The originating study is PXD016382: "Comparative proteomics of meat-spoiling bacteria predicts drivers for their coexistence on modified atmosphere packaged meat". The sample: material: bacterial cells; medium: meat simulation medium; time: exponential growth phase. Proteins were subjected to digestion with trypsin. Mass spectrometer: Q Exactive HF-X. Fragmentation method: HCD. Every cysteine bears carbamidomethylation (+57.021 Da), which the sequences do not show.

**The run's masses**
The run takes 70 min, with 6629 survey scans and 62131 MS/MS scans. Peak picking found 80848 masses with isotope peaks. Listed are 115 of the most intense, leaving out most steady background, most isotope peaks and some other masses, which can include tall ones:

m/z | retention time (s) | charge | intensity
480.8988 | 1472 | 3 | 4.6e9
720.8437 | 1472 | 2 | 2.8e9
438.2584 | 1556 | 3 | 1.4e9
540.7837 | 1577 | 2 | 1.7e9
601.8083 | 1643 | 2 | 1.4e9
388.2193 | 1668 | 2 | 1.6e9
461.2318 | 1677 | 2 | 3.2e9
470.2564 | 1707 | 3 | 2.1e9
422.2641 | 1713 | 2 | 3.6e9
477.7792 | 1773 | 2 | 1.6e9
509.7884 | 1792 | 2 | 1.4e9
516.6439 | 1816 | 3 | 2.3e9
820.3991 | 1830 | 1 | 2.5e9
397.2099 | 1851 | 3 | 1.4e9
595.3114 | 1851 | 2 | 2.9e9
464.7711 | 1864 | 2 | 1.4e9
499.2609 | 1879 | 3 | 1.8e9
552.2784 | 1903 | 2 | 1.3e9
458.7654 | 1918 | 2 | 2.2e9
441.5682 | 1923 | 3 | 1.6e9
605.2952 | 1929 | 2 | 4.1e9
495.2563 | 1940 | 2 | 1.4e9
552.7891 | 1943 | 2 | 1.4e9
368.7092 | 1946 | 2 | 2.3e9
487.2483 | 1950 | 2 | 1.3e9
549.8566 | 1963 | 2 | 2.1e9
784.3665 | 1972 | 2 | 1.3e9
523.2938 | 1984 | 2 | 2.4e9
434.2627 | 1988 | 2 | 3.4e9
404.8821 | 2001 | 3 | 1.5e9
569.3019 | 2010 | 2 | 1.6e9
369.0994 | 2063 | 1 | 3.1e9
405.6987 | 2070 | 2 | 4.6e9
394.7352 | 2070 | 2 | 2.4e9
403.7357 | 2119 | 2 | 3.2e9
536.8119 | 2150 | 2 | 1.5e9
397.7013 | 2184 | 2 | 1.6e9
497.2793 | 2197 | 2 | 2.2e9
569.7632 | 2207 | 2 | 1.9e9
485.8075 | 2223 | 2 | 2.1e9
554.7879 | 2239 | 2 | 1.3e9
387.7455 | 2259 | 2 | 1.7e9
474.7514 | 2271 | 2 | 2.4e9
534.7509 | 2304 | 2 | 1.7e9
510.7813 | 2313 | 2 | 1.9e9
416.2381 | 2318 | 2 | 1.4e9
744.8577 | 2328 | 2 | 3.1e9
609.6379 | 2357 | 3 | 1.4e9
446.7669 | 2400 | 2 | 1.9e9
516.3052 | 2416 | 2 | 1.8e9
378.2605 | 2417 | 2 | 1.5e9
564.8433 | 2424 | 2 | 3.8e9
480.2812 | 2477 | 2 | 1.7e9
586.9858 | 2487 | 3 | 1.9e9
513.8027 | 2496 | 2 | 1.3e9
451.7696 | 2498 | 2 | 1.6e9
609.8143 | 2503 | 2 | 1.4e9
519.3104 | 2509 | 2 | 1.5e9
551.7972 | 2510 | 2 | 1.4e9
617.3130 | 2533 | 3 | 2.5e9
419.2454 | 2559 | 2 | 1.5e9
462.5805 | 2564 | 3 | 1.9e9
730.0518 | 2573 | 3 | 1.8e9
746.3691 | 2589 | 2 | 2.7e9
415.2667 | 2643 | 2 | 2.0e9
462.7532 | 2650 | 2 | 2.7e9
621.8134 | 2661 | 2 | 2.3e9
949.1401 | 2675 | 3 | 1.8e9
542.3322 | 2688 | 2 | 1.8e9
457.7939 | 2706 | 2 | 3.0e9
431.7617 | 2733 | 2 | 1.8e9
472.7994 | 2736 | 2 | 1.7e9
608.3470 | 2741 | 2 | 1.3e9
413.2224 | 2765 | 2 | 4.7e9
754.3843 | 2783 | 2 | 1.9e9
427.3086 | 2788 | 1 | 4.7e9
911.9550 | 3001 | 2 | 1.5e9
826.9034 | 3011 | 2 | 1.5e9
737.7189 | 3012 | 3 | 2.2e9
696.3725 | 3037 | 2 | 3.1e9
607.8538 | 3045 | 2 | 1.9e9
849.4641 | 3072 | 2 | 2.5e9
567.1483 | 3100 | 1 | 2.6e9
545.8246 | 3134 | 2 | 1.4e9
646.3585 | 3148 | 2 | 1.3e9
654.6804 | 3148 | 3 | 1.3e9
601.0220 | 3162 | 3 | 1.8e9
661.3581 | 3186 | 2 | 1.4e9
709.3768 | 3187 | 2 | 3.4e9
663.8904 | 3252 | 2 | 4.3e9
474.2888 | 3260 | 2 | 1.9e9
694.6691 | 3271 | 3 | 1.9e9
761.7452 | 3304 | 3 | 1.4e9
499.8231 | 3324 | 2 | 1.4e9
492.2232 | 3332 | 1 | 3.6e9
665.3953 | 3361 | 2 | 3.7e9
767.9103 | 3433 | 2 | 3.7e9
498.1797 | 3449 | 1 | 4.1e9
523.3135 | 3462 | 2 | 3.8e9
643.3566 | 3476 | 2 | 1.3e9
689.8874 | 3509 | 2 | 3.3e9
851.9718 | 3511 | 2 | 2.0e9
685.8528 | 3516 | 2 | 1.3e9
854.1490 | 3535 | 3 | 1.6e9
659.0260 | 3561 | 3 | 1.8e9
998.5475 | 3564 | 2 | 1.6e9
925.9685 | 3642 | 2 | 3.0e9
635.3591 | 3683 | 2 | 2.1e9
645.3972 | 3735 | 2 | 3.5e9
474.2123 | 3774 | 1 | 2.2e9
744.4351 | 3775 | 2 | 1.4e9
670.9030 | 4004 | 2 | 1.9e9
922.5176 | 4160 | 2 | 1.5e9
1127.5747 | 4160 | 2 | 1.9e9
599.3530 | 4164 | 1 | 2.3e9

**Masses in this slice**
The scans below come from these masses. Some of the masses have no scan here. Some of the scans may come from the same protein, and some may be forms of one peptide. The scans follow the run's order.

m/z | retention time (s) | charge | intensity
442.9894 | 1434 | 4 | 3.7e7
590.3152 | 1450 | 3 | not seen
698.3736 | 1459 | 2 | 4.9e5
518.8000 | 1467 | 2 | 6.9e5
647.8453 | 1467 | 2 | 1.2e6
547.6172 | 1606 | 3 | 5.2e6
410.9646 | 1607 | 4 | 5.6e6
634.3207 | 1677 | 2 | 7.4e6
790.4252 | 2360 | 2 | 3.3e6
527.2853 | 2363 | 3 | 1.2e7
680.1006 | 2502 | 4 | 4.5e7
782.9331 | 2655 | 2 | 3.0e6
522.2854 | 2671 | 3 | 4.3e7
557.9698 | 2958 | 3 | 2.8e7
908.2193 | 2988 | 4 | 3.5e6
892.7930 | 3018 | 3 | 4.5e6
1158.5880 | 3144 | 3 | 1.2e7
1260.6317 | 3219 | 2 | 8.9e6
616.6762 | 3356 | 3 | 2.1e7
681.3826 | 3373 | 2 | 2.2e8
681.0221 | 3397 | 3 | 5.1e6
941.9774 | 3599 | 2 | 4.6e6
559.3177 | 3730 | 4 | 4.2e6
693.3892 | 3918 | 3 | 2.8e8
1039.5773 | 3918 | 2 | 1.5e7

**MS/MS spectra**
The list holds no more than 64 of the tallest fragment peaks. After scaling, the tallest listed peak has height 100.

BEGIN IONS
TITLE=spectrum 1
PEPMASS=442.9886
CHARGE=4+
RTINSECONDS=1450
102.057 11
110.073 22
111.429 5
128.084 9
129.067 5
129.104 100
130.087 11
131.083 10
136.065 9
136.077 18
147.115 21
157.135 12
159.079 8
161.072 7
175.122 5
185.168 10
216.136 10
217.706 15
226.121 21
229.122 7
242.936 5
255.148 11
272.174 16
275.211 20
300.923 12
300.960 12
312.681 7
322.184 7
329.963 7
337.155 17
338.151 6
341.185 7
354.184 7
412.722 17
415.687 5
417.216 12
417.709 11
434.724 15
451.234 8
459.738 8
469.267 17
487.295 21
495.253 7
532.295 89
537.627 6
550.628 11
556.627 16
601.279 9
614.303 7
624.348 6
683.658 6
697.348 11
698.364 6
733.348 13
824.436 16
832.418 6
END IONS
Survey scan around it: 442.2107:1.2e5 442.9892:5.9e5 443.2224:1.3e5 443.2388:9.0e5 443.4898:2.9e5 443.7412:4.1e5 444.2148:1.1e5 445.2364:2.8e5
Assignments: 147.12 = y1 +K | 275.21 = y2 +K | 487.30 = y4 +PD | 624.35 = y5 +H | 312.68 = y5++ | 824.44 = y7 +AE | 412.72 = y7++ | 469.27 = y8++ +I | 698.36 = y12++ | 537.63 = y14+++ +SK | 556.63 = y15+++ +G | 159.08 = b2 +TG | 733.35 = b7 | 832.42 = b8 +V | 129.10 = y1-H2O | 130.09 = y1-NH3 | 229.12 = b5-H2O++ | 131.08 = a2 | 338.15 = int(AEH) | 341.19 = int(PDK) | 451.23 = int(IAEH) | 102.06 = imm E | 110.07 = imm H
Peptide candidates:
1) TGSKTEEVIAEHPDKK (0.99)

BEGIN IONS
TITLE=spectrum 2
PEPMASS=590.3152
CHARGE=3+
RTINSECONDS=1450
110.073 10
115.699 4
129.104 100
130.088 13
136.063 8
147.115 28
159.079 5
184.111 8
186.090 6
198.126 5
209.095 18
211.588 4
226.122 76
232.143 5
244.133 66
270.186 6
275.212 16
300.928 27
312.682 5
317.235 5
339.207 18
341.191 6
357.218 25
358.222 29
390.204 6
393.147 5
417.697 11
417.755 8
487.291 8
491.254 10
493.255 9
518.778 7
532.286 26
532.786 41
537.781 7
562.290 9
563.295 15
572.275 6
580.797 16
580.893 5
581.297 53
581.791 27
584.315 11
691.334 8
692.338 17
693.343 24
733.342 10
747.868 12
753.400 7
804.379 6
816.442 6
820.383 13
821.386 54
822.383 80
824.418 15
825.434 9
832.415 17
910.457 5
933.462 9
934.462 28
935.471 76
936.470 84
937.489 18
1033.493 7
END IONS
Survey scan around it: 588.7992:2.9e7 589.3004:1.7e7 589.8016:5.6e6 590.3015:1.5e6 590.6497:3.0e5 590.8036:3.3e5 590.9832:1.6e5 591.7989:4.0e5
Same neutral mass as scan 1, in a different charge state and at about the same time. Recurring here: scan 1's b2, b7, b8, y1, y2, y4 and y5++.
Assignments: 147.12 = y1 +K | 275.21 = y2 +K | 487.29 = y4 +PD | 312.68 = y5++ +H | 753.40 = y6 +E | 159.08 = b2 +TG | 733.34 = b7 | 832.42 = b8 +V | 747.87 = b14++ | 129.10 = y1-H2O | 130.09 = y1-NH3 | 825.43 = y15-H2O++ | 584.32 = precursor-H2O+++ | 110.07 = imm H
Peptide candidates:
1) TGSKTEEVIAEHPDKK (0.90)

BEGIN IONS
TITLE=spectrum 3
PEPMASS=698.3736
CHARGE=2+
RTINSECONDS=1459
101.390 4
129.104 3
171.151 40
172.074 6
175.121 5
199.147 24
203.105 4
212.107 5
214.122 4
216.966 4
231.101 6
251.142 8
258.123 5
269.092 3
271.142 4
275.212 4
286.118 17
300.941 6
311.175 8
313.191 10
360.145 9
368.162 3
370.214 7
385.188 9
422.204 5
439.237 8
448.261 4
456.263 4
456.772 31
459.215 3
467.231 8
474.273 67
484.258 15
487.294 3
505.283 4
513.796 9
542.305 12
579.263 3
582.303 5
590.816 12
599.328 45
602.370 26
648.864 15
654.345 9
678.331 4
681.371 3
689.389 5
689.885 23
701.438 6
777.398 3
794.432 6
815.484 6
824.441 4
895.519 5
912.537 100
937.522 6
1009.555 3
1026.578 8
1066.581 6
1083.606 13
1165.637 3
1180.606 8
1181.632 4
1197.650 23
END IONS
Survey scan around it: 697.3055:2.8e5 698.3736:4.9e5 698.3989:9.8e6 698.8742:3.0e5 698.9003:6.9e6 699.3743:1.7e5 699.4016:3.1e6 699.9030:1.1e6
Relative to scan 2, this peptide measures about 373.19 Da lighter. The peaks in common include scan 2's y2 and y4. Shifted by that mass: scan 2's b7 to 360.15 (b3 here), b8 to 459.22 (b4 here).
Assignments: 275.21 = y2 +KK | 487.29 = y4 +PD | 824.44 = y7 +AEH | 937.52 = y8 +I | 1165.64 = y10 +EV | 231.10 = b2 +TE | 360.15 = b3 +E | 459.22 = b4 +V | 129.10 = y1-H2O | 203.11 = a2
Peptide candidates:
1) TEEVIAEHPDKK (0.90)

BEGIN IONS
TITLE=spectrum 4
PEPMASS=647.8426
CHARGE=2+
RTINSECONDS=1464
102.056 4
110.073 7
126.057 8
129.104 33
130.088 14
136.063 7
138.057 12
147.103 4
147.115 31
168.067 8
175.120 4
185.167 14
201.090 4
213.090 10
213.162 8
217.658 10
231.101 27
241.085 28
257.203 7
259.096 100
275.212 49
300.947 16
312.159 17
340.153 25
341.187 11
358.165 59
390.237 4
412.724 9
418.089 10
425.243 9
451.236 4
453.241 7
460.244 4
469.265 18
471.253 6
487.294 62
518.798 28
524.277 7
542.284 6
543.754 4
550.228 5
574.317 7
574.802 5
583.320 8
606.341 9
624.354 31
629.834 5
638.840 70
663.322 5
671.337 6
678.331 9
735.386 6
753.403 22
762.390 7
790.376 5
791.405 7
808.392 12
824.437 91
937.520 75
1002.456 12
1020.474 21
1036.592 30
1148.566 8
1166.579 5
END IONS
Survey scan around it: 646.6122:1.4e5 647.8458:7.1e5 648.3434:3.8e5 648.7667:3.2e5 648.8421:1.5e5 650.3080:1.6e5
Against scan 3, the neutral mass is about 101.06 Da lighter. The peaks in common include scan 3's y2, y4, y7 and y8.
Assignments: 147.12 = y1 +K | 275.21 = y2 +K | 390.24 = y3 +D | 487.29 = y4 +P | 624.35 = y5 +H | 753.40 = y6 +E | 824.44 = y7 +A | 412.72 = y7++ | 937.52 = y8 +I | 469.27 = y8++ | 1036.59 = y9 +V | 518.80 = y9++ | 583.32 = y10++ +E | 259.10 = b2 +EE | 358.17 = b3 +V | 471.25 = b4 +I | 542.28 = b5 +A | 671.34 = b6 +E | 808.39 = b7 +H | 1020.47 = b9 +PD | 1148.57 = b10 +K | 129.10 = y1-H2O | 130.09 = y1-NH3 | 257.20 = y2-H2O | 606.34 = y5-H2O | 735.39 = y6-H2O | 574.32 = y10-H2O++ | 574.80 = y10-NH3++ | 241.09 = b2-H2O | 340.15 = b3-H2O | 453.24 = b4-H2O | 524.28 = b5-H2O | 790.38 = b7-H2O | 1002.46 = b9-H2O | 102.06 = a1 | 231.10 = a2 | 638.84 = precursor-H2O++ | 185.17 = int(VI-CO) | 201.09 = int(AE) | 213.09 = int(PD) | 213.16 = int(VI) | 341.19 = int(PDK) | 451.24 = int(IAEH) | 110.07 = imm H
Peptide candidates:
1) EEVIAEHPDKK (0.99)

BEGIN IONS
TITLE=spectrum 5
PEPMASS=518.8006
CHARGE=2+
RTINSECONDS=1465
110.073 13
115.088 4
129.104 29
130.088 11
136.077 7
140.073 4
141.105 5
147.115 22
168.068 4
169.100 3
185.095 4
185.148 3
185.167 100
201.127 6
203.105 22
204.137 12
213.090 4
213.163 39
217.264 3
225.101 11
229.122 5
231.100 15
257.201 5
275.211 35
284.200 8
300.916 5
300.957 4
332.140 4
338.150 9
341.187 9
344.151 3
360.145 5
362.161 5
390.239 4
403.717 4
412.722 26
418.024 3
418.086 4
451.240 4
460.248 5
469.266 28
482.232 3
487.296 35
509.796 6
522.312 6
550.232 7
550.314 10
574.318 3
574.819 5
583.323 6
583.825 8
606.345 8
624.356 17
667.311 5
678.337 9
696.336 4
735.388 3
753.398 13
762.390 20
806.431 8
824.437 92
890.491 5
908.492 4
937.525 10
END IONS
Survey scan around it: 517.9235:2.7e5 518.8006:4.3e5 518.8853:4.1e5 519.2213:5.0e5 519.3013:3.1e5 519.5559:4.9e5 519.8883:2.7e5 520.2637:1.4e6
Against scan 4, this peptide measures about 258.08 Da lighter. The two peak together, so the shorter may have broken off the longer in the ion source. Recurring here: that scan's y3, y4, y5, y6, y7, y7++, y8 and y8++. Moved by the same mass: scan 4's b4 to 213.16 (b2 here), b5 to 284.20 (b3 here), b9 to 762.39 (b7 here), b10 to 890.49 (b8 here).
Assignments: 147.12 = y1 +K | 275.21 = y2 +K | 390.24 = y3 +D | 487.30 = y4 +P | 624.36 = y5 +H | 753.40 = y6 +E | 824.44 = y7 +A | 412.72 = y7++ | 937.53 = y8 +I | 469.27 = y8++ | 213.16 = b2 +VI | 284.20 = b3 +A | 762.39 = b7 | 890.49 = b8 +K | 129.10 = y1-H2O | 130.09 = y1-NH3 | 257.20 = y2-H2O | 606.35 = y5-H2O | 735.39 = y6-H2O | 806.43 = y7-H2O | 403.72 = y7-H2O++ | 185.17 = a2 | 509.80 = precursor-H2O++ | 185.10 = int(PD-CO) | 213.09 = int(PD) | 338.15 = int(AEH) | 341.19 = int(PDK) | 451.24 = int(IAEH) | 110.07 = imm H
Peptide candidates:
1) VIAEHPDKK (0.99)

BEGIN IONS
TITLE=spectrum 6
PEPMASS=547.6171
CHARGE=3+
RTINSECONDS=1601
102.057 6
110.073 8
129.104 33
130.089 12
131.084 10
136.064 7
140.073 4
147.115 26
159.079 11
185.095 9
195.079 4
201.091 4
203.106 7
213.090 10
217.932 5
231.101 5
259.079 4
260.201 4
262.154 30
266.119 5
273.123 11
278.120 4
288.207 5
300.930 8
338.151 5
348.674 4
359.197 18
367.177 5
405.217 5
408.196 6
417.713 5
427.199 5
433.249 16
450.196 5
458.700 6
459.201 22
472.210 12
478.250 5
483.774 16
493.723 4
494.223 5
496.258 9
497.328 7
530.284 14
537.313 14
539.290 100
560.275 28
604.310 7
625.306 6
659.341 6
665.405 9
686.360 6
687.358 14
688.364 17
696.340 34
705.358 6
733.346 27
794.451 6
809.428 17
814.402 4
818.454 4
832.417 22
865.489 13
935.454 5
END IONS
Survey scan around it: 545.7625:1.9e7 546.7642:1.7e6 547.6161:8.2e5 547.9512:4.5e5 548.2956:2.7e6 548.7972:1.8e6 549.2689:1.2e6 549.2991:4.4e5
Against scan 2, this peptide measures about 128.09 Da lighter. Recurring here: that scan's b2, b7, b8 and y1. Moved by the same mass: that scan's y4 to 359.20 (y3 here), y6 to 625.31 (y5 here).
Assignments: 147.12 = y1 +K | 359.20 = y3 +PD | 496.26 = y4 +H | 625.31 = y5 +E | 696.34 = y6 +A | 348.67 = y6++ | 809.43 = y7 +I | 405.22 = y7++ | 159.08 = b2 +TG | 733.35 = b7 | 367.18 = b7++ | 832.42 = b8 +V | 129.10 = y1-H2O | 130.09 = y1-NH3 | 478.25 = y4-H2O | 814.40 = b8-H2O | 408.20 = b8-NH3++ | 131.08 = a2 | 338.15 = int(AEH) | 102.06 = imm E | 110.07 = imm H
Peptide candidates:
1) TGSKTEEVIAEHPDK (0.99)
Likely co-fragmented peptide: ETAEKYNLK/2 at m/z 548.30, with 231.10 = b2 | 260.20 = y2 | 537.31 = y4 | 665.41 = y5 | 794.45 = y6 | 865.49 = y7

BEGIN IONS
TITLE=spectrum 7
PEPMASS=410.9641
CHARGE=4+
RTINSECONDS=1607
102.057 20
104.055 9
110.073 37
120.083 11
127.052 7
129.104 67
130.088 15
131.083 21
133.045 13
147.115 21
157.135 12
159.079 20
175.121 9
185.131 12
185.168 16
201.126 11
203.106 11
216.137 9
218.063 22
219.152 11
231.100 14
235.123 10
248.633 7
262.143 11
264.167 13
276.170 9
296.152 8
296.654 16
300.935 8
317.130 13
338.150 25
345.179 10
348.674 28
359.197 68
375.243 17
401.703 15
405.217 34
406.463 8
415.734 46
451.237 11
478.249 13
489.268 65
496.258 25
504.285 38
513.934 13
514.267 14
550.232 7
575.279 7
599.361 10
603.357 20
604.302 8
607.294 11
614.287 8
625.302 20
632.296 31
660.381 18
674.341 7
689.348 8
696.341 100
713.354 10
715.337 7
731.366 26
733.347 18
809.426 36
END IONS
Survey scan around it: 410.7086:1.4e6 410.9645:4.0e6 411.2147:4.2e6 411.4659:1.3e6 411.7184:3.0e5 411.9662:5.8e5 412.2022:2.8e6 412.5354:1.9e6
The same neutral mass as scan 6, at another charge and at about the same time. Shared peaks include that scan's y1, y3, y4, y5, y6, y6++, y7 and y7++.
Assignments: 147.12 = y1 +K | 262.14 = y2 +D | 359.20 = y3 +P | 496.26 = y4 +H | 248.63 = y4++ | 625.30 = y5 +E | 696.34 = y6 +A | 348.67 = y6++ | 809.43 = y7 +I | 405.22 = y7++ | 513.93 = y14+++ | 159.08 = b2 +TG | 604.30 = b6 | 733.35 = b7 +E | 129.10 = y1-H2O | 130.09 = y1-NH3 | 478.25 = y4-H2O | 607.29 = y5-H2O | 575.28 = y10-NH3++ | 715.34 = b7-H2O | 131.08 = a2 | 406.46 = precursor-H2O++++ | 157.14 = int(IA-CO) | 185.13 = int(IA) | 203.11 = int(TE-CO) | 216.14 = int(SK) | 231.10 = int(TE) | 235.12 = int(HP) | 338.15 = int(AEH) | 451.24 = int(IAEH) | 102.06 = imm E | 110.07 = imm H | 514.27 = y14+++ iso1
Peptide candidates:
1) TGSKTEEVIAEHPDK (0.99)
Likely co-fragmented peptide: CGVEVTR/2 at m/z 410.71, with 175.12 = y1 | 218.06 = b2 | 276.17 = y2 | 317.13 = b3 | 375.24 = y3 | 504.29 = y4 | 603.36 = y5 | 660.38 = y6

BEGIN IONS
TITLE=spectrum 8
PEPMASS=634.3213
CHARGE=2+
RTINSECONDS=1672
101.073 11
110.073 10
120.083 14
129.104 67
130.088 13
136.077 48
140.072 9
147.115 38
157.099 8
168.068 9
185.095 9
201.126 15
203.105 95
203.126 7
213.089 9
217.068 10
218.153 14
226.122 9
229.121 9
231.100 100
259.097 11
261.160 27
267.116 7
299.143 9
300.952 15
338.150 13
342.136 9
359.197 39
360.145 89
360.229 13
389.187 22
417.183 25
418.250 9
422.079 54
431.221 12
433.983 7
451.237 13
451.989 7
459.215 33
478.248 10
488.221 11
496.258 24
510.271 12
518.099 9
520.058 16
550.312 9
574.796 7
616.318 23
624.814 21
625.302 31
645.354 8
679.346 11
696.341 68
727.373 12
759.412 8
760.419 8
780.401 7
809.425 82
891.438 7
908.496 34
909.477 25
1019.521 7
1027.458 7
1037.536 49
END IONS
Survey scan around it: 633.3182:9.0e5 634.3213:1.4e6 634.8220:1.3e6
Against scan 3, this peptide measures about 128.10 Da lighter. The peaks in common include that scan's b2, b3 and b4. Moved by the same mass: scan 3's y4 to 359.20 (y3 here), y7 to 696.34 (y6 here), y8 to 809.43 (y7 here), y10 to 1037.54 (y9 here).
Assignments: 147.12 = y1 +K | 359.20 = y3 +PD | 496.26 = y4 +H | 625.30 = y5 +E | 696.34 = y6 +A | 809.43 = y7 +I | 908.50 = y8 +V | 1037.54 = y9 +E | 231.10 = b2 +TE | 360.15 = b3 +E | 459.22 = b4 +V | 129.10 = y1-H2O | 130.09 = y1-NH3 | 478.25 = y4-H2O | 1019.52 = y9-H2O | 510.27 = y9-H2O++ | 574.80 = y10-H2O++ | 213.09 = b2-H2O | 342.14 = b3-H2O | 891.44 = b8-H2O | 203.11 = a2 | 431.22 = a4 | 201.13 = int(EV-CO) | 229.12 = int(EV) | 259.10 = int(EE) | 338.15 = int(AEH) | 451.24 = int(IAEH) | 110.07 = imm H
Peptide candidates:
1) TEEVIAEHPDK (0.99)

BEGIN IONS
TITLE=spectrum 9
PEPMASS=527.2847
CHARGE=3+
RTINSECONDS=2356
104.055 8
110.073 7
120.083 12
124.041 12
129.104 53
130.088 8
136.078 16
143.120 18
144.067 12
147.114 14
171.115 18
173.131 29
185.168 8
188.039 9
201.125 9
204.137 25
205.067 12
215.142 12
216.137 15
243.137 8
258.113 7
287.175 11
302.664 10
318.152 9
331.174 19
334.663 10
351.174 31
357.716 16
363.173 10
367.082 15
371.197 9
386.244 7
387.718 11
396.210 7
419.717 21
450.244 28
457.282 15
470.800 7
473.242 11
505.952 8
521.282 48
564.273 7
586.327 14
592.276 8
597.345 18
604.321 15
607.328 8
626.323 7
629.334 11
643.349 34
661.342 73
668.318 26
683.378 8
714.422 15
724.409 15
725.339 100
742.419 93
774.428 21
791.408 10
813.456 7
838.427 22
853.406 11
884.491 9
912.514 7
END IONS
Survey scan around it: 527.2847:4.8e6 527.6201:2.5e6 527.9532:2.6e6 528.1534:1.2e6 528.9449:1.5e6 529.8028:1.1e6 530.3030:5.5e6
Assignments: 147.11 = y1 +K | 204.14 = y2 +G | 351.17 = y3 +M[Oxidation] | 450.24 = y4 +V | 521.28 = y5 +A | 668.32 = y6 +M[Oxidation] | 334.66 = y6++ | 725.34 = y7 +G | 363.17 = y7++ | 838.43 = y8 +I | 419.72 = y8++ | 216.14 = b2 +SK | 473.24 = b4 +QE | 586.33 = b5 +I | 643.35 = b6 +G | 742.42 = b7 +V | 129.10 = y1-H2O | 130.09 = y1-NH3 | 287.18 = y3-CH4SO | 386.24 = y4-CH4SO | 457.28 = y5-CH4SO | 604.32 = y6-CH4SO | 302.66 = y6-CH4SO++ | 661.34 = y7-CH4SO | 331.17 = y7-CH4SO++ | 774.43 = y8-CH4SO | 387.72 = y8-CH4SO++ | 626.32 = b6-NH3 | 724.41 = b7-H2O | 714.42 = a7 | 505.95 = precursor-CH4SO+++ | 143.12 = int(IG-CO) | 171.12 = int(IG) | 205.07 = int(GM[Oxidation]) | 215.14 = int(EI-CO) | 243.14 = int(EI) | 258.11 = int(QE) | 318.15 = int(IGM[Oxidation]) | 371.20 = int(QEI) | 104.06 = imm M
Peptide candidates:
1) SKQEIGVIGM[Oxidation]AVM[Oxidation]GK (0.99)

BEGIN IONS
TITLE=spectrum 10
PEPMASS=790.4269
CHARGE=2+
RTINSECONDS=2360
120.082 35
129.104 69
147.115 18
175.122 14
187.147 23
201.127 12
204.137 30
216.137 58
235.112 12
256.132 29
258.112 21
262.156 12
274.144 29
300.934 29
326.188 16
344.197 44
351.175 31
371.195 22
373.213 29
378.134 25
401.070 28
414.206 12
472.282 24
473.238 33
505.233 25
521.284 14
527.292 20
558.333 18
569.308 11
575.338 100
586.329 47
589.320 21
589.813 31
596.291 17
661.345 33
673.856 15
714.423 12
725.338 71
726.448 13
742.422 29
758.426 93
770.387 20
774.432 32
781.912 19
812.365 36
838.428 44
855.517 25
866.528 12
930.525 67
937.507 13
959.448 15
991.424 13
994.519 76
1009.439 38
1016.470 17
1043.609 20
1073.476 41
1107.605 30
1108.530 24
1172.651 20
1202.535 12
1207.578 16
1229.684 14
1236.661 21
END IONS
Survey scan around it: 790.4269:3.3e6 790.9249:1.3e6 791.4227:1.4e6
The same neutral mass as scan 9, in a different charge state and at about the same time. Shared peaks include that scan's b5, b7, y1, y2, y3, y5, y7 and y8.
Assignments: 147.12 = y1 +K | 204.14 = y2 +G | 351.18 = y3 +M[Oxidation] | 521.28 = y5 +AV | 725.34 = y7 +GM[Oxidation] | 838.43 = y8 +I | 937.51 = y9 +V | 994.52 = y10 +G | 1107.61 = y11 +I | 1236.66 = y12 +E | 216.14 = b2 +SK | 344.20 = b3 +Q | 473.24 = b4 +E | 586.33 = b5 +I | 742.42 = b7 +GV | 1229.68 = b12 | 129.10 = y1-H2O | 661.35 = y7-CH4SO | 774.43 = y8-CH4SO | 930.53 = y10-CH4SO | 1043.61 = y11-CH4SO | 1172.65 = y12-CH4SO | 673.86 = y13-H2O++ | 326.19 = b3-H2O | 569.31 = b5-NH3 | 558.33 = a5 | 714.42 = a7 | 758.43 = precursor-CH4SO++ | 781.91 = precursor-NH3++ | 371.20 = int(QEI)
Peptide candidates:
1) SKQEIGVIGM[Oxidation]AVM[Oxidation]GK (0.99)

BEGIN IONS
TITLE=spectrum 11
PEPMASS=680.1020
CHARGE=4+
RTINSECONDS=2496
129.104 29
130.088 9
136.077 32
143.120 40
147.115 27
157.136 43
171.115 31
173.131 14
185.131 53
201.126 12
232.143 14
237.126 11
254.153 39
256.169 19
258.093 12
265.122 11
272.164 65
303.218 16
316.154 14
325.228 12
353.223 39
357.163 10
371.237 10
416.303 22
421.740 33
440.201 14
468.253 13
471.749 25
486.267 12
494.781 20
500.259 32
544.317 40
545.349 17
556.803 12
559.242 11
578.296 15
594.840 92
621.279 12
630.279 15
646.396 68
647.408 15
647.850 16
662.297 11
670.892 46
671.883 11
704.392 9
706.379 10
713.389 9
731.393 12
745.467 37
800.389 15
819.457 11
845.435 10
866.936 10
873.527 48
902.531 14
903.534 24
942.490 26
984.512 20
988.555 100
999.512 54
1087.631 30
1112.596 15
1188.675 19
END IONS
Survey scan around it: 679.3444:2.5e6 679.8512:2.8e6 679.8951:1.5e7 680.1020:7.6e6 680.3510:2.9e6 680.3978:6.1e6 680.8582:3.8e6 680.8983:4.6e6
Assignments: 147.12 = y1 +K | 731.39 = y7 | 845.44 = y8 +N | 942.49 = y9 +P | 471.75 = y9++ | 999.51 = y10 +G | 500.26 = y10++ | 1112.60 = y11 +I | 556.80 = y11++ | 866.94 = y16++ | 578.30 = y16+++ | 185.13 = b2 +IA | 256.17 = b3 +A | 984.51 = b10 | 129.10 = y1-H2O | 130.09 = y1-NH3 | 157.14 = a2 | 357.16 = int(PCV) | 621.28 = int(PCVTY) | 136.08 = imm Y
Peptide candidates:
1) IAAVAKEDGEPCVTYIGPNGAGHYVK picked at isotope +1 (0.90)

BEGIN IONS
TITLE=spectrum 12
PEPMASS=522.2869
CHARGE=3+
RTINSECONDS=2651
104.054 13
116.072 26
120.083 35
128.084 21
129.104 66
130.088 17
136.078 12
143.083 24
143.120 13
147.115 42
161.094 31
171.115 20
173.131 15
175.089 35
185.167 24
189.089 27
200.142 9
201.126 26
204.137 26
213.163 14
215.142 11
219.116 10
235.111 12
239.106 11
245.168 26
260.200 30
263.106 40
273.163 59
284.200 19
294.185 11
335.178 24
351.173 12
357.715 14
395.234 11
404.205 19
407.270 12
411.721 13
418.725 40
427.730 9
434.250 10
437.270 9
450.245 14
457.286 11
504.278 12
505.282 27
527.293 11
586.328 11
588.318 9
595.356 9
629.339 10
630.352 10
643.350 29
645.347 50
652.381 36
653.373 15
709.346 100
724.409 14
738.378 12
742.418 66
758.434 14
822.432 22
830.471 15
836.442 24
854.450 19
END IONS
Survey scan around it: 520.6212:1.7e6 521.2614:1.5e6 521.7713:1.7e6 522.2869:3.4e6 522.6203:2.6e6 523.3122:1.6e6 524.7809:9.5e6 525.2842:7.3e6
Assignments: 147.12 = y1 +K | 204.14 = y2 +G | 335.18 = y3 +M | 434.25 = y4 +V | 505.28 = y5 +A | 709.35 = y7 +GM[Oxidation] | 822.43 = y8 +I | 411.72 = y8++ | 450.25 = y13+++ | 586.33 = b5 | 643.35 = b6 +G | 742.42 = b7 +V | 129.10 = y1-H2O | 130.09 = y1-NH3 | 645.35 = y7-CH4SO | 758.43 = y8-CH4SO | 724.41 = b7-H2O | 104.05 = imm M
Peptide candidates:
1) SKQEIGVIGM[Oxidation]AVMGK picked at isotope +1 (0.95)

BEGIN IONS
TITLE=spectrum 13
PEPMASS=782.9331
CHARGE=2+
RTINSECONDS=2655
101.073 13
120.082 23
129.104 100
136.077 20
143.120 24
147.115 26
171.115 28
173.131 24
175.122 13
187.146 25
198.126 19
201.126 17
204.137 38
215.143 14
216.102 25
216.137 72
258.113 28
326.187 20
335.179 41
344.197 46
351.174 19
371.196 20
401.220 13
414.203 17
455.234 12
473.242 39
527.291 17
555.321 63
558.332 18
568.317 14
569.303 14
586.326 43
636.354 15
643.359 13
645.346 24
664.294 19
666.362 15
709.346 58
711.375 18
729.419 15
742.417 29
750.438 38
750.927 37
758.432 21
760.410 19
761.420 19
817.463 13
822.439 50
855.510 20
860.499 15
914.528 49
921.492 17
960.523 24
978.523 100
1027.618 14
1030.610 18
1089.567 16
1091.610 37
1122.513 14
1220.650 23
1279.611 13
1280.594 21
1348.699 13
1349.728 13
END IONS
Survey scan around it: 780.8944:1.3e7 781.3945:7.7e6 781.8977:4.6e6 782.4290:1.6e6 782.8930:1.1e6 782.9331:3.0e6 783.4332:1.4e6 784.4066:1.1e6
Assignments: 147.12 = y1 +K | 204.14 = y2 +G | 335.18 = y3 +M | 709.35 = y7 | 822.44 = y8 +I | 978.52 = y10 +GV | 1091.61 = y11 +I | 1220.65 = y12 +E | 216.14 = b2 +SK | 344.20 = b3 +Q | 473.24 = b4 +E | 586.33 = b5 +I | 742.42 = b7 +GV | 855.51 = b8 +I | 129.10 = y1-H2O | 645.35 = y7-CH4SO | 758.43 = y8-CH4SO | 914.53 = y10-CH4SO | 198.13 = b2-H2O | 326.19 = b3-H2O | 455.23 = b4-H2O | 568.32 = b5-H2O | 569.30 = b5-NH3 | 558.33 = a5 | 371.20 = int(QEI) | 101.07 = imm Q
Peptide candidates:
1) SKQEIGVIGM[Oxidation]AVMGK picked at isotope +1 (0.70)
2) SKQEIGVIGMAVM[Oxidation]GK picked at isotope +1 (0.30)
Positional isomers that this scan does not fully resolve.

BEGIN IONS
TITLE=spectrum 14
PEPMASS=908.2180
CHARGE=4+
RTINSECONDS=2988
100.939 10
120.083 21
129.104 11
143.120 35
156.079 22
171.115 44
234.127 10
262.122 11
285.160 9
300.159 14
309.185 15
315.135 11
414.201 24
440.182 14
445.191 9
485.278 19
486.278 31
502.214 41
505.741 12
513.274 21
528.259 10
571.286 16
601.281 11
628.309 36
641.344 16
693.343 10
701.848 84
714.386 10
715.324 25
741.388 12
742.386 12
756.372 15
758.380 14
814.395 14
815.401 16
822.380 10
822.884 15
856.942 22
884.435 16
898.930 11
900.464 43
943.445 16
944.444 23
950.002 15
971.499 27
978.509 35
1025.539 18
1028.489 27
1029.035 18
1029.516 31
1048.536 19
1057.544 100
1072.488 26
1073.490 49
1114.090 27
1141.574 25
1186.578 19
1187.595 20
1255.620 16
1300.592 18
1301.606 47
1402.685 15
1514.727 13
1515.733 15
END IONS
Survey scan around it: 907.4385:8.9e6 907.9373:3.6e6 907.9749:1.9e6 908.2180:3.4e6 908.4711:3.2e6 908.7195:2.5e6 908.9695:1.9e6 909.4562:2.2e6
Assignments: 486.28 = y5 | 971.50 = y10 | 856.94 = y18++ | 900.46 = y19++ +S | 950.00 = y20++ +V | 978.51 = y21++ +G | 1029.04 = y22++ +T | 1057.54 = y23++ +G | 1114.09 = y24++ +I | 528.26 = b4 | 641.34 = b5 +L | 756.37 = b6 +D | 884.44 = b7 +Q | 1028.49 = b9 +SG | 1141.57 = b10 +I | 571.29 = b10++ | 1255.62 = b11 +N | 628.31 = b11++ | 1402.69 = b12 +F | 701.85 = b12++ | 758.38 = b13++ +I | 1048.54 = b31+++ | 129.10 = y1-H2O | 1025.54 = y23-CH4SO++ | 505.74 = b9-H2O++ | 693.34 = b12-NH3++ | 143.12 = int(GI-CO) | 171.12 = int(GI) | 234.13 = int(NF-CO) | 262.12 = int(NF) | 285.16 = int(GIN) | 120.08 = imm F
Peptide candidates:
1) RNQELDQSGINFIGTGVSGGEEGALKGPAIM[Oxidation]PGGQK picked at isotope +1 (0.90)

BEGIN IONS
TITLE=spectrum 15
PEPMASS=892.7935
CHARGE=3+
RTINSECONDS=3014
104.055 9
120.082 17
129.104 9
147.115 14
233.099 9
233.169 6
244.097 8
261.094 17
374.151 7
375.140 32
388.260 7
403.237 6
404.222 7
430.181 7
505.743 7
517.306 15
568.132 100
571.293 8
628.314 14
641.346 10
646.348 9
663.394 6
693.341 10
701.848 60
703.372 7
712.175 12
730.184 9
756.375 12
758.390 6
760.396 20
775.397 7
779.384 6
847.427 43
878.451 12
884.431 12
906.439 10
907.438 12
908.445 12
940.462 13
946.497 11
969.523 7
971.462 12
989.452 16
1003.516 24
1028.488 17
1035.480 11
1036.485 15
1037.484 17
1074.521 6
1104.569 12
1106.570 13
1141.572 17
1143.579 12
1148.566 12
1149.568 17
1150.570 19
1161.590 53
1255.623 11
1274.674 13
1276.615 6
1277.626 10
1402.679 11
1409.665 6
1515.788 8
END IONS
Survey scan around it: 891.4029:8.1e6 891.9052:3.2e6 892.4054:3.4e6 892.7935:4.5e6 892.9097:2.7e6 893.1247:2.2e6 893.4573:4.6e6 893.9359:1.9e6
Assignments: 147.12 = y1 +K | 388.26 = y4 +GAL | 517.31 = y5 +E | 646.35 = y6 +E | 703.37 = y7 +G | 760.40 = y8 +G | 847.43 = y9 +S | 946.50 = y10 +V | 1003.52 = y11 +G | 1104.57 = y12 +T | 1161.59 = y13 +G | 1274.67 = y14 +I | 641.35 = b5 | 756.38 = b6 +D | 884.43 = b7 +Q | 971.46 = b8 +S | 1028.49 = b9 +G | 1141.57 = b10 +I | 571.29 = b10++ | 1255.62 = b11 +N | 628.31 = b11++ | 1402.68 = b12 +F | 701.85 = b12++ | 1515.79 = b13 +I | 758.39 = b13++ | 129.10 = y1-H2O | 1143.58 = y13-H2O | 505.74 = b9-H2O++ | 693.34 = b12-NH3++ | 244.10 = int(DQ) | 120.08 = imm F
Peptide candidates:
1) RNQELDQSGINFIGTGVSGGEEGALK (0.99)
Likely co-fragmented peptide: MENMQLEMEELQEK/2 at m/z 891.40, with 261.09 = b2 | 375.14 = b3 | 404.22 = y3 | 775.40 = y6 | 906.44 = y7 | 1035.48 = y8 | 1148.57 = y9

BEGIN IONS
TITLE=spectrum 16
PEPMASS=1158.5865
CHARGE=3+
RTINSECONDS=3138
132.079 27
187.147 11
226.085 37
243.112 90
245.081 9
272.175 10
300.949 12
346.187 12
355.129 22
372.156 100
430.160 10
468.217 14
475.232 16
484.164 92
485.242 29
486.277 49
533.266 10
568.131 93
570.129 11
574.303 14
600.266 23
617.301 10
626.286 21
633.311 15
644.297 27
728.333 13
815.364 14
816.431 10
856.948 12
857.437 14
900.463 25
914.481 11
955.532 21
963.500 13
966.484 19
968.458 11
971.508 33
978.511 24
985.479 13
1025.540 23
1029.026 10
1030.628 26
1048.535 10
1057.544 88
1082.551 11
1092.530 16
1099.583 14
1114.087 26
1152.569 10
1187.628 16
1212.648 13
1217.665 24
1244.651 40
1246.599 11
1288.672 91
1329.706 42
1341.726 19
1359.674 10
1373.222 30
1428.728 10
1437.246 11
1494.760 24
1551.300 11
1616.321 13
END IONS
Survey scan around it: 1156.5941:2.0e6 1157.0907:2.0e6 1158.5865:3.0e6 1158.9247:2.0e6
Assignments: 486.28 = y5 | 633.31 = y6 +M[Oxidation] | 914.48 = y9 +PAI | 971.51 = y10 +G | 856.95 = y18++ | 900.46 = y19++ +S | 978.51 = y21++ +GV | 1029.03 = y22++ +T | 1057.54 = y23++ +G | 1114.09 = y24++ +I | 1187.63 = y25++ +F | 1244.65 = y26++ +N | 1329.71 = y28++ +GI | 1373.22 = y29++ +S | 1437.25 = y30++ +Q | 1494.76 = y31++ +D | 1551.30 = y32++ +L | 243.11 = b2 +NQ | 372.16 = b3 +E | 485.24 = b4 +L | 600.27 = b5 +D | 728.33 = b6 +Q | 815.36 = b7 +S | 985.48 = b9 +GI | 1246.60 = b11 +NF | 1359.67 = b12 +I | 1025.54 = y23-CH4SO++ | 1048.54 = y23-H2O++ | 1212.65 = y26-CH4SO++ | 1428.73 = y30-NH3++ | 226.09 = b2-NH3 | 355.13 = b3-NH3 | 468.22 = b4-NH3 | 1152.57 = precursor-NH3+++
Peptide candidates:
1) NQELDQSGINFIGTGVSGGEEGALKGPAIM[Oxidation]PGGQK picked at isotope +1 (0.90)

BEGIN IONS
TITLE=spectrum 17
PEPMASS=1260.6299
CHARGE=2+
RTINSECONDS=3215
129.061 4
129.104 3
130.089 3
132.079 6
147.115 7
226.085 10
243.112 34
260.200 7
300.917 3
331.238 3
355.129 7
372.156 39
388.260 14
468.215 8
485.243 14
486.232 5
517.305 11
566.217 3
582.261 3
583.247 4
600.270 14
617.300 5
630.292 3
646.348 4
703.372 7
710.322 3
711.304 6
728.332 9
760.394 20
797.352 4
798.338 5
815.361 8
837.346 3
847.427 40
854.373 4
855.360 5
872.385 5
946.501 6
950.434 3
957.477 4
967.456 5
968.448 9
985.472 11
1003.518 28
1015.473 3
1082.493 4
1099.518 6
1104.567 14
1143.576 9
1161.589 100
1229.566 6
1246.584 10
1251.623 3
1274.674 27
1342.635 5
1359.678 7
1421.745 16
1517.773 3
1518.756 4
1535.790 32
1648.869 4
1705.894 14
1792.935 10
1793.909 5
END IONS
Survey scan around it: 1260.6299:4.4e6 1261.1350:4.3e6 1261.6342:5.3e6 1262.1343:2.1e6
Against scan 15, the neutral mass is about 156.11 Da lighter. Shared peaks include that scan's y7, y8, y9, y10, y11, y12, y13 and y14. Shifted by that mass: scan 15's b5 to 485.24 (b4 here), b6 to 600.27 (b5 here), b7 to 728.33 (b6 here), b8 to 815.36 (b7 here), b9 to 872.39 (b8 here).
Assignments: 147.12 = y1 +K | 260.20 = y2 +L | 331.24 = y3 +A | 388.26 = y4 +G | 517.31 = y5 +E | 646.35 = y6 +E | 703.37 = y7 +G | 760.39 = y8 +G | 847.43 = y9 +S | 946.50 = y10 +V | 1003.52 = y11 +G | 1104.57 = y12 +T | 1161.59 = y13 +G | 1274.67 = y14 +I | 1421.75 = y15 +F | 1535.79 = y16 +N | 1648.87 = y17 +I | 1705.89 = y18 +G | 1792.94 = y19 +S | 243.11 = b2 +NQ | 372.16 = b3 +E | 485.24 = b4 +L | 600.27 = b5 +D | 728.33 = b6 +Q | 815.36 = b7 +S | 872.39 = b8 +G | 985.47 = b9 +I | 1099.52 = b10 +N | 1246.58 = b11 +F | 1359.68 = b12 +I | 129.10 = y1-H2O | 130.09 = y1-NH3 | 1143.58 = y13-H2O | 1517.77 = y16-H2O | 1518.76 = y16-NH3 | 226.09 = b2-NH3 | 355.13 = b3-NH3 | 468.22 = b4-NH3 | 582.26 = b5-H2O | 583.25 = b5-NH3 | 710.32 = b6-H2O | 711.30 = b6-NH3 | 797.35 = b7-H2O | 798.34 = b7-NH3 | 854.37 = b8-H2O | 855.36 = b8-NH3 | 967.46 = b9-H2O | 968.45 = b9-NH3 | 1082.49 = b10-NH3 | 1229.57 = b11-NH3 | 1342.64 = b12-NH3 | 957.48 = a9 | 1251.62 = precursor-H2O++
Peptide candidates:
1) NQELDQSGINFIGTGVSGGEEGALK (0.99)

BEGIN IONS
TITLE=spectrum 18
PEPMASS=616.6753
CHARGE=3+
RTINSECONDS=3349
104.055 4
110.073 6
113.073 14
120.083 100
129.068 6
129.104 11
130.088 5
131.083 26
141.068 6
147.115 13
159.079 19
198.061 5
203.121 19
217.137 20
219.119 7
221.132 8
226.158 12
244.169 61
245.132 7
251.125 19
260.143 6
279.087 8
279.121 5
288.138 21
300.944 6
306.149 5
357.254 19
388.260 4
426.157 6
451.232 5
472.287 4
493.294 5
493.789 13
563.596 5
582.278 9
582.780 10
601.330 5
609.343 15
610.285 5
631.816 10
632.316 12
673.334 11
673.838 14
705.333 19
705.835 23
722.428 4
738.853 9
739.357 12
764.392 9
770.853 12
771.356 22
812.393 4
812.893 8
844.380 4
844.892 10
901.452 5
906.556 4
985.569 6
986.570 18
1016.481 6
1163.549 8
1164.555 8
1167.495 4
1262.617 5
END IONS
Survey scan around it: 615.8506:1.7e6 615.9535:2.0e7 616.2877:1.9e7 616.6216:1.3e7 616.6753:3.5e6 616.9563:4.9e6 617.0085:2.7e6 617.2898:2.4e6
Assignments: 147.12 = y1 +K | 609.34 = y5 | 722.43 = y6 +L | 906.56 = y8 +AL | 129.07 = b2 +AG | 129.10 = y1-H2O | 130.09 = y1-NH3 | 110.07 = imm H
Peptide candidates:
1) AGAPTDSTIQALLPHLDK (0.90)
Likely co-fragmented peptide: GTFMM[Oxidation]VFDHYEDLPK/3 at m/z 615.95, with 159.08 = b2 | 244.17 = y2 | 306.15 = b3 | 357.25 = y3 | 472.29 = y4 | 601.33 = y5 | 764.39 = y6 | 901.45 = y7 | 1016.48 = y8 | 1163.55 = y9 | 1262.62 = y10

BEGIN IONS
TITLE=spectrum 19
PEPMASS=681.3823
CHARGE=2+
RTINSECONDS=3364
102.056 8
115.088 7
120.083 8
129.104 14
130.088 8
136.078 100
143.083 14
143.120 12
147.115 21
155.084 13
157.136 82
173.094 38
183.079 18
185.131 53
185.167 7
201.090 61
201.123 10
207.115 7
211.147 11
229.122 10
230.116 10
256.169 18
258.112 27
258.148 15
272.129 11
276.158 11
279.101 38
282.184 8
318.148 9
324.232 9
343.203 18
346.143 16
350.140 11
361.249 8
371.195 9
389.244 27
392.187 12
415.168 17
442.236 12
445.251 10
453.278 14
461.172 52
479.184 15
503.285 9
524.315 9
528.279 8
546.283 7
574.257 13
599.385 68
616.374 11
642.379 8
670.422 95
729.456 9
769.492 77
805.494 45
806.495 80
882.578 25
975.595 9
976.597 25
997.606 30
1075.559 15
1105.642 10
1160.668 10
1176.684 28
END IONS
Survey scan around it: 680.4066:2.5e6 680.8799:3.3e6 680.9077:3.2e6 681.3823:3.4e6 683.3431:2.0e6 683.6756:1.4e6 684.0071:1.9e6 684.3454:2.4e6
Assignments: 147.12 = y1 +K | 276.16 = y2 +E | 389.24 = y3 +L | 599.39 = y5 +PI | 670.42 = y6 +A | 769.49 = y7 +V | 882.58 = y8 +L | 997.61 = y9 +D | 1160.67 = y10 +Y | 201.09 = b2 +EA | 479.18 = b4 +YD | 129.10 = y1-H2O | 130.09 = y1-NH3 | 258.15 = y2-H2O | 183.08 = b2-H2O | 346.14 = b3-H2O | 461.17 = b4-H2O | 574.26 = b5-H2O | 102.06 = a1 | 173.09 = a2 | 211.15 = int(PI) | 229.12 = int(DL) | 279.10 = int(YD) | 282.18 = int(API) | 324.23 = int(PIL) | 350.14 = int(AYD) | 392.19 = int(YDL) | 453.28 = int(PILE) | 136.08 = imm Y
Peptide candidates:
1) EAYDLVAPILEK picked at isotope +1 (0.99)

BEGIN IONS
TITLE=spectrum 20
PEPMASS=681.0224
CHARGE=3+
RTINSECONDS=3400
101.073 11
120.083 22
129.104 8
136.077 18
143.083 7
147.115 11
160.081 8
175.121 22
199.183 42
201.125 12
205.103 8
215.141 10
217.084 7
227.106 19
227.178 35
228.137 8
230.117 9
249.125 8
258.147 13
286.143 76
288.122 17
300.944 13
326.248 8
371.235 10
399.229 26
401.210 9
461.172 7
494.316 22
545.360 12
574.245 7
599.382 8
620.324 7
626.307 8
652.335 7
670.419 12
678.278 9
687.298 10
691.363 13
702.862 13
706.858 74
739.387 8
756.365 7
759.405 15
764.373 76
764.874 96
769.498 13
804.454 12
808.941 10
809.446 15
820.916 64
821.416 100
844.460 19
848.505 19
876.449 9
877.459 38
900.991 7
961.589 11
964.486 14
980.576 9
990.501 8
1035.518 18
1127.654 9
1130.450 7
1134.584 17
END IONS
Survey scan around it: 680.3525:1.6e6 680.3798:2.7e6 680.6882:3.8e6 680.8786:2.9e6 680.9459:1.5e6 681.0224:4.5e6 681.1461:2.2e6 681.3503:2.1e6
Assignments: 175.12 = y1 +R | 545.36 = y4 +TIR | 706.86 = y12++ | 764.37 = y13++ +D | 820.92 = y14++ +I | 877.46 = y15++ +L | 286.14 = b3 +GDI | 399.23 = b4 +L | 258.15 = a3 | 371.24 = a4 | 120.08 = imm F | 764.87 = y13++ iso1 | 821.42 = y14++ iso1
Peptide candidates:
1) GDILIDGGNTFFEDTIRR picked at isotope +2 (0.90)

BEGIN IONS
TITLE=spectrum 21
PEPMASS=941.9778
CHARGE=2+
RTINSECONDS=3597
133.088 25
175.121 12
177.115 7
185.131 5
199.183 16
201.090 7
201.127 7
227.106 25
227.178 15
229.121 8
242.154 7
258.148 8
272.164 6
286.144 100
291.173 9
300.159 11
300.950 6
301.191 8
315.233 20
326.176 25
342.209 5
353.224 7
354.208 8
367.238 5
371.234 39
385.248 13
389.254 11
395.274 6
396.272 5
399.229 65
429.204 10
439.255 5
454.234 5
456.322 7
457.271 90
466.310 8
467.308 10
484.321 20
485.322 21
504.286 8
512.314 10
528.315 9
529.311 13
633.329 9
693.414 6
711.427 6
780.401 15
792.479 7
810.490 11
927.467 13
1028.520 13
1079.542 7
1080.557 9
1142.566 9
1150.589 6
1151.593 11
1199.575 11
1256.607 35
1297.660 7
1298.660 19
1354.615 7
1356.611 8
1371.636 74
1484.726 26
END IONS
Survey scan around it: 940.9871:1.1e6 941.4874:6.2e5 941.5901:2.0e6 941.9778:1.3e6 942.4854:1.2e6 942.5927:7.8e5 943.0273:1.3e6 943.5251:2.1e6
Assignments: 175.12 = y1 +R | 389.25 = y3 +TI | 504.29 = y4 +D | 633.33 = y5 +E | 780.40 = y6 +F | 927.47 = y7 +F | 1028.52 = y8 +T | 1142.57 = y9 +N | 1199.58 = y10 +G | 1256.61 = y11 +G | 1371.64 = y12 +D | 1484.73 = y13 +I | 286.14 = b3 +GDI | 399.23 = b4 +L | 512.31 = b5 +I | 1354.62 = y12-NH3 | 258.15 = a3 | 371.23 = a4 | 484.32 = a5 | 199.18 = int(IL-CO) | 201.13 = int(DI-CO) | 227.18 = int(IL) | 229.12 = int(DI) | 342.21 = int(DIL)
Peptide candidates:
1) GDILIDGGNTFFEDTIR (0.99)

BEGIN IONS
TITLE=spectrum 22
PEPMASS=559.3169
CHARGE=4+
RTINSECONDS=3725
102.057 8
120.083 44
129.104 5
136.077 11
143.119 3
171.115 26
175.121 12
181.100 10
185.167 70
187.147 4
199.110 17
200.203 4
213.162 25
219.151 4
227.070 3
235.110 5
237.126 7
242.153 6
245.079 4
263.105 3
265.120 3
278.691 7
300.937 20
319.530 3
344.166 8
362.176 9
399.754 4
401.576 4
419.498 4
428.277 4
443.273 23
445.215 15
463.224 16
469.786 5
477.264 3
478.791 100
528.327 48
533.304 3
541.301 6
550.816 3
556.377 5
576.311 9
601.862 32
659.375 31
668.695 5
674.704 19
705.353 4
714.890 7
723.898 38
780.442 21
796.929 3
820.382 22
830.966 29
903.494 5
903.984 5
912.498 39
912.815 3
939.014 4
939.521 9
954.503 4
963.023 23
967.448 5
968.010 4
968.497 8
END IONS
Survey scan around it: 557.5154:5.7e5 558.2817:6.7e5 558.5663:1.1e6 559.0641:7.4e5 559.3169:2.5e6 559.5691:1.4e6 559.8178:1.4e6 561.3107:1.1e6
Assignments: 175.12 = y1 +R | 428.28 = y3 +PR | 556.38 = y4 +K | 278.69 = y4++ | 399.75 = y6++ +LE | 443.27 = y7++ +S | 478.79 = y8++ +A | 319.53 = y8+++ | 528.33 = y9++ +V | 601.86 = y10++ +F | 401.58 = y10+++ | 659.38 = y11++ +D | 723.90 = y12++ +E | 780.44 = y13++ +I | 830.97 = y14++ +T | 912.50 = y15++ +Y | 963.02 = y16++ +T | 674.70 = y17+++ +P | 213.16 = b2 +LV | 903.98 = b16++ | 469.79 = y8-H2O++ | 714.89 = y12-H2O++ | 903.49 = y15-H2O++ | 954.50 = y16-NH3++ | 185.17 = a2 | 143.12 = int(VA-CO) | 171.12 = int(VA) | 181.10 = int(PT-H2O) | 199.11 = int(PT) | 227.07 = int(ED-H2O) | 235.11 = int(DF-CO) | 237.13 = int(TY-CO) | 245.08 = int(ED) | 263.11 = int(DF) | 265.12 = int(TY) | 344.17 = int(PTY-H2O) | 362.18 = int(PTY) | 463.22 = int(PTYT) | 576.31 = int(PTYTI) | 705.35 = int(PTYTIE) | 102.06 = imm E | 120.08 = imm F | 136.08 = imm Y
Peptide candidates:
1) LVPTYTIEDFVASLEKPRR (0.99)

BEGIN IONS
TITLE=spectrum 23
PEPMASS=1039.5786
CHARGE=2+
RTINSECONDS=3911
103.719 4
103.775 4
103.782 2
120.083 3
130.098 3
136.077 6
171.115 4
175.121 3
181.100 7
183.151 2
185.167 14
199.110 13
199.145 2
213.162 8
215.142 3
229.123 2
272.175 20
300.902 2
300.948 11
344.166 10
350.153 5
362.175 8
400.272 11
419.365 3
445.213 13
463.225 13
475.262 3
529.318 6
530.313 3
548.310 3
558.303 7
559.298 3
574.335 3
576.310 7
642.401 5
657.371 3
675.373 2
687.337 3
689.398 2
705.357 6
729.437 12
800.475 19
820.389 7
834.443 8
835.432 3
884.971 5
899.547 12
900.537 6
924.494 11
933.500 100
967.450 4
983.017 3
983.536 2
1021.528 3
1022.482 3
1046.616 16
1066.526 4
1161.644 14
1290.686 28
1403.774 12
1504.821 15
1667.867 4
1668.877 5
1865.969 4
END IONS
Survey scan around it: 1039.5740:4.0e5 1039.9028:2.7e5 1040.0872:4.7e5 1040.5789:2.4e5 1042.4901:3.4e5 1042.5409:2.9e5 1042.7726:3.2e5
Compared with scan 22, the neutral mass is about 156.10 Da lighter. The peaks in common include scan 22's b2 and y1. Shifted by that mass, divided by the ion's charge: that scan's y3 to 272.18 (y2 here), y4 to 400.27 (y3 here), y15++ to 834.44 (y14++ here), y16++ to 884.97 (y15++ here).
Assignments: 175.12 = y1 +R | 272.18 = y2 +P | 400.27 = y3 +K | 529.32 = y4 +E | 642.40 = y5 +L | 729.44 = y6 +S | 800.48 = y7 +A | 899.55 = y8 +V | 1046.62 = y9 +F | 1161.64 = y10 +D | 1290.69 = y11 +E | 1403.77 = y12 +I | 1504.82 = y13 +T | 1667.87 = y14 +Y | 834.44 = y14++ | 884.97 = y15++ +T | 1865.97 = y16 +P | 933.50 = y16++ | 213.16 = b2 +LV | 574.34 = b5 +PTY | 675.37 = b6 +T | 924.49 = y16-H2O++ | 657.37 = b6-H2O | 185.17 = a2 | 171.12 = int(VA) | 181.10 = int(PT-H2O) | 199.11 = int(PT) | 215.14 = int(TI) | 344.17 = int(PTY-H2O) | 362.18 = int(PTY) | 463.23 = int(PTYT) | 576.31 = int(PTYTI) | 705.36 = int(PTYTIE) | 120.08 = imm F | 136.08 = imm Y | 1668.88 = y14 iso1
Peptide candidates:
1) LVPTYTIEDFVASLEKPR (0.99)

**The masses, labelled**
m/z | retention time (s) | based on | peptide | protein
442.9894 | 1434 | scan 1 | TGSKTEEVIAEHPDKK | gndA
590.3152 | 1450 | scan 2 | TGSKTEEVIAEHPDKK | gndA
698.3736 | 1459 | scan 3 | TEEVIAEHPDKK | gndA
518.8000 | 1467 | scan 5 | VIAEHPDKK | gndA
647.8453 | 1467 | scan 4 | EEVIAEHPDKK | gndA
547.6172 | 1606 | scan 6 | TGSKTEEVIAEHPDK | gndA
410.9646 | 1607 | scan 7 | TGSKTEEVIAEHPDK | gndA
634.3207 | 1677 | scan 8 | TEEVIAEHPDK | gndA
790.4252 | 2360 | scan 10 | SKQEIGVIGM[Oxidation]AVM[Oxidation]GK | gndA
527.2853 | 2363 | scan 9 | SKQEIGVIGM[Oxidation]AVM[Oxidation]GK | gndA
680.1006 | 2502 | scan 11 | IAAVAKEDGEPCVTYIGPNGAGHYVK picked at isotope +1 | gndA
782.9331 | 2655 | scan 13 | SKQEIGVIGM[Oxidation]AVMGK picked at isotope +1 (site uncertain) | gndA
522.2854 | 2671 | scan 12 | SKQEIGVIGM[Oxidation]AVMGK picked at isotope +1 | gndA
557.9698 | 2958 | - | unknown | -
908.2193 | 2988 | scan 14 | RNQELDQSGINFIGTGVSGGEEGALKGPAIM[Oxidation]PGGQK picked at isotope +1 | gndA
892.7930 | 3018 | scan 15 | RNQELDQSGINFIGTGVSGGEEGALK | gndA
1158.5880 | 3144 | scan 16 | NQELDQSGINFIGTGVSGGEEGALKGPAIM[Oxidation]PGGQK picked at isotope +1 | gndA
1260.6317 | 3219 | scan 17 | NQELDQSGINFIGTGVSGGEEGALK | gndA
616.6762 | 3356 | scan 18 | AGAPTDSTIQALLPHLDK | gndA
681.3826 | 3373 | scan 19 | EAYDLVAPILEK picked at isotope +1 | gndA
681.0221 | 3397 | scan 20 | GDILIDGGNTFFEDTIRR picked at isotope +2 | gndA
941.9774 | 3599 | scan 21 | GDILIDGGNTFFEDTIR | gndA
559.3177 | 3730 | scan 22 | LVPTYTIEDFVASLEKPRR | gndA
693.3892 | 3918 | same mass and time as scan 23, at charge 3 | LVPTYTIEDFVASLEKPR | gndA
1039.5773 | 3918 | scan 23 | LVPTYTIEDFVASLEKPR | gndA

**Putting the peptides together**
- Scans 1, 2, 3, 4, 5, 6, 7, 8, 9, 10, 11, 12, 13, 14, 15, 16, 17, 18, 19, 20, 21, 22 and 23: 18 peptides of 6-phosphogluconate dehydrogenase, decarboxylating (gndA, A0AAW9K7Q2). These scans cover residues 2-16, 35-69 and 76-184 of its 475 residues.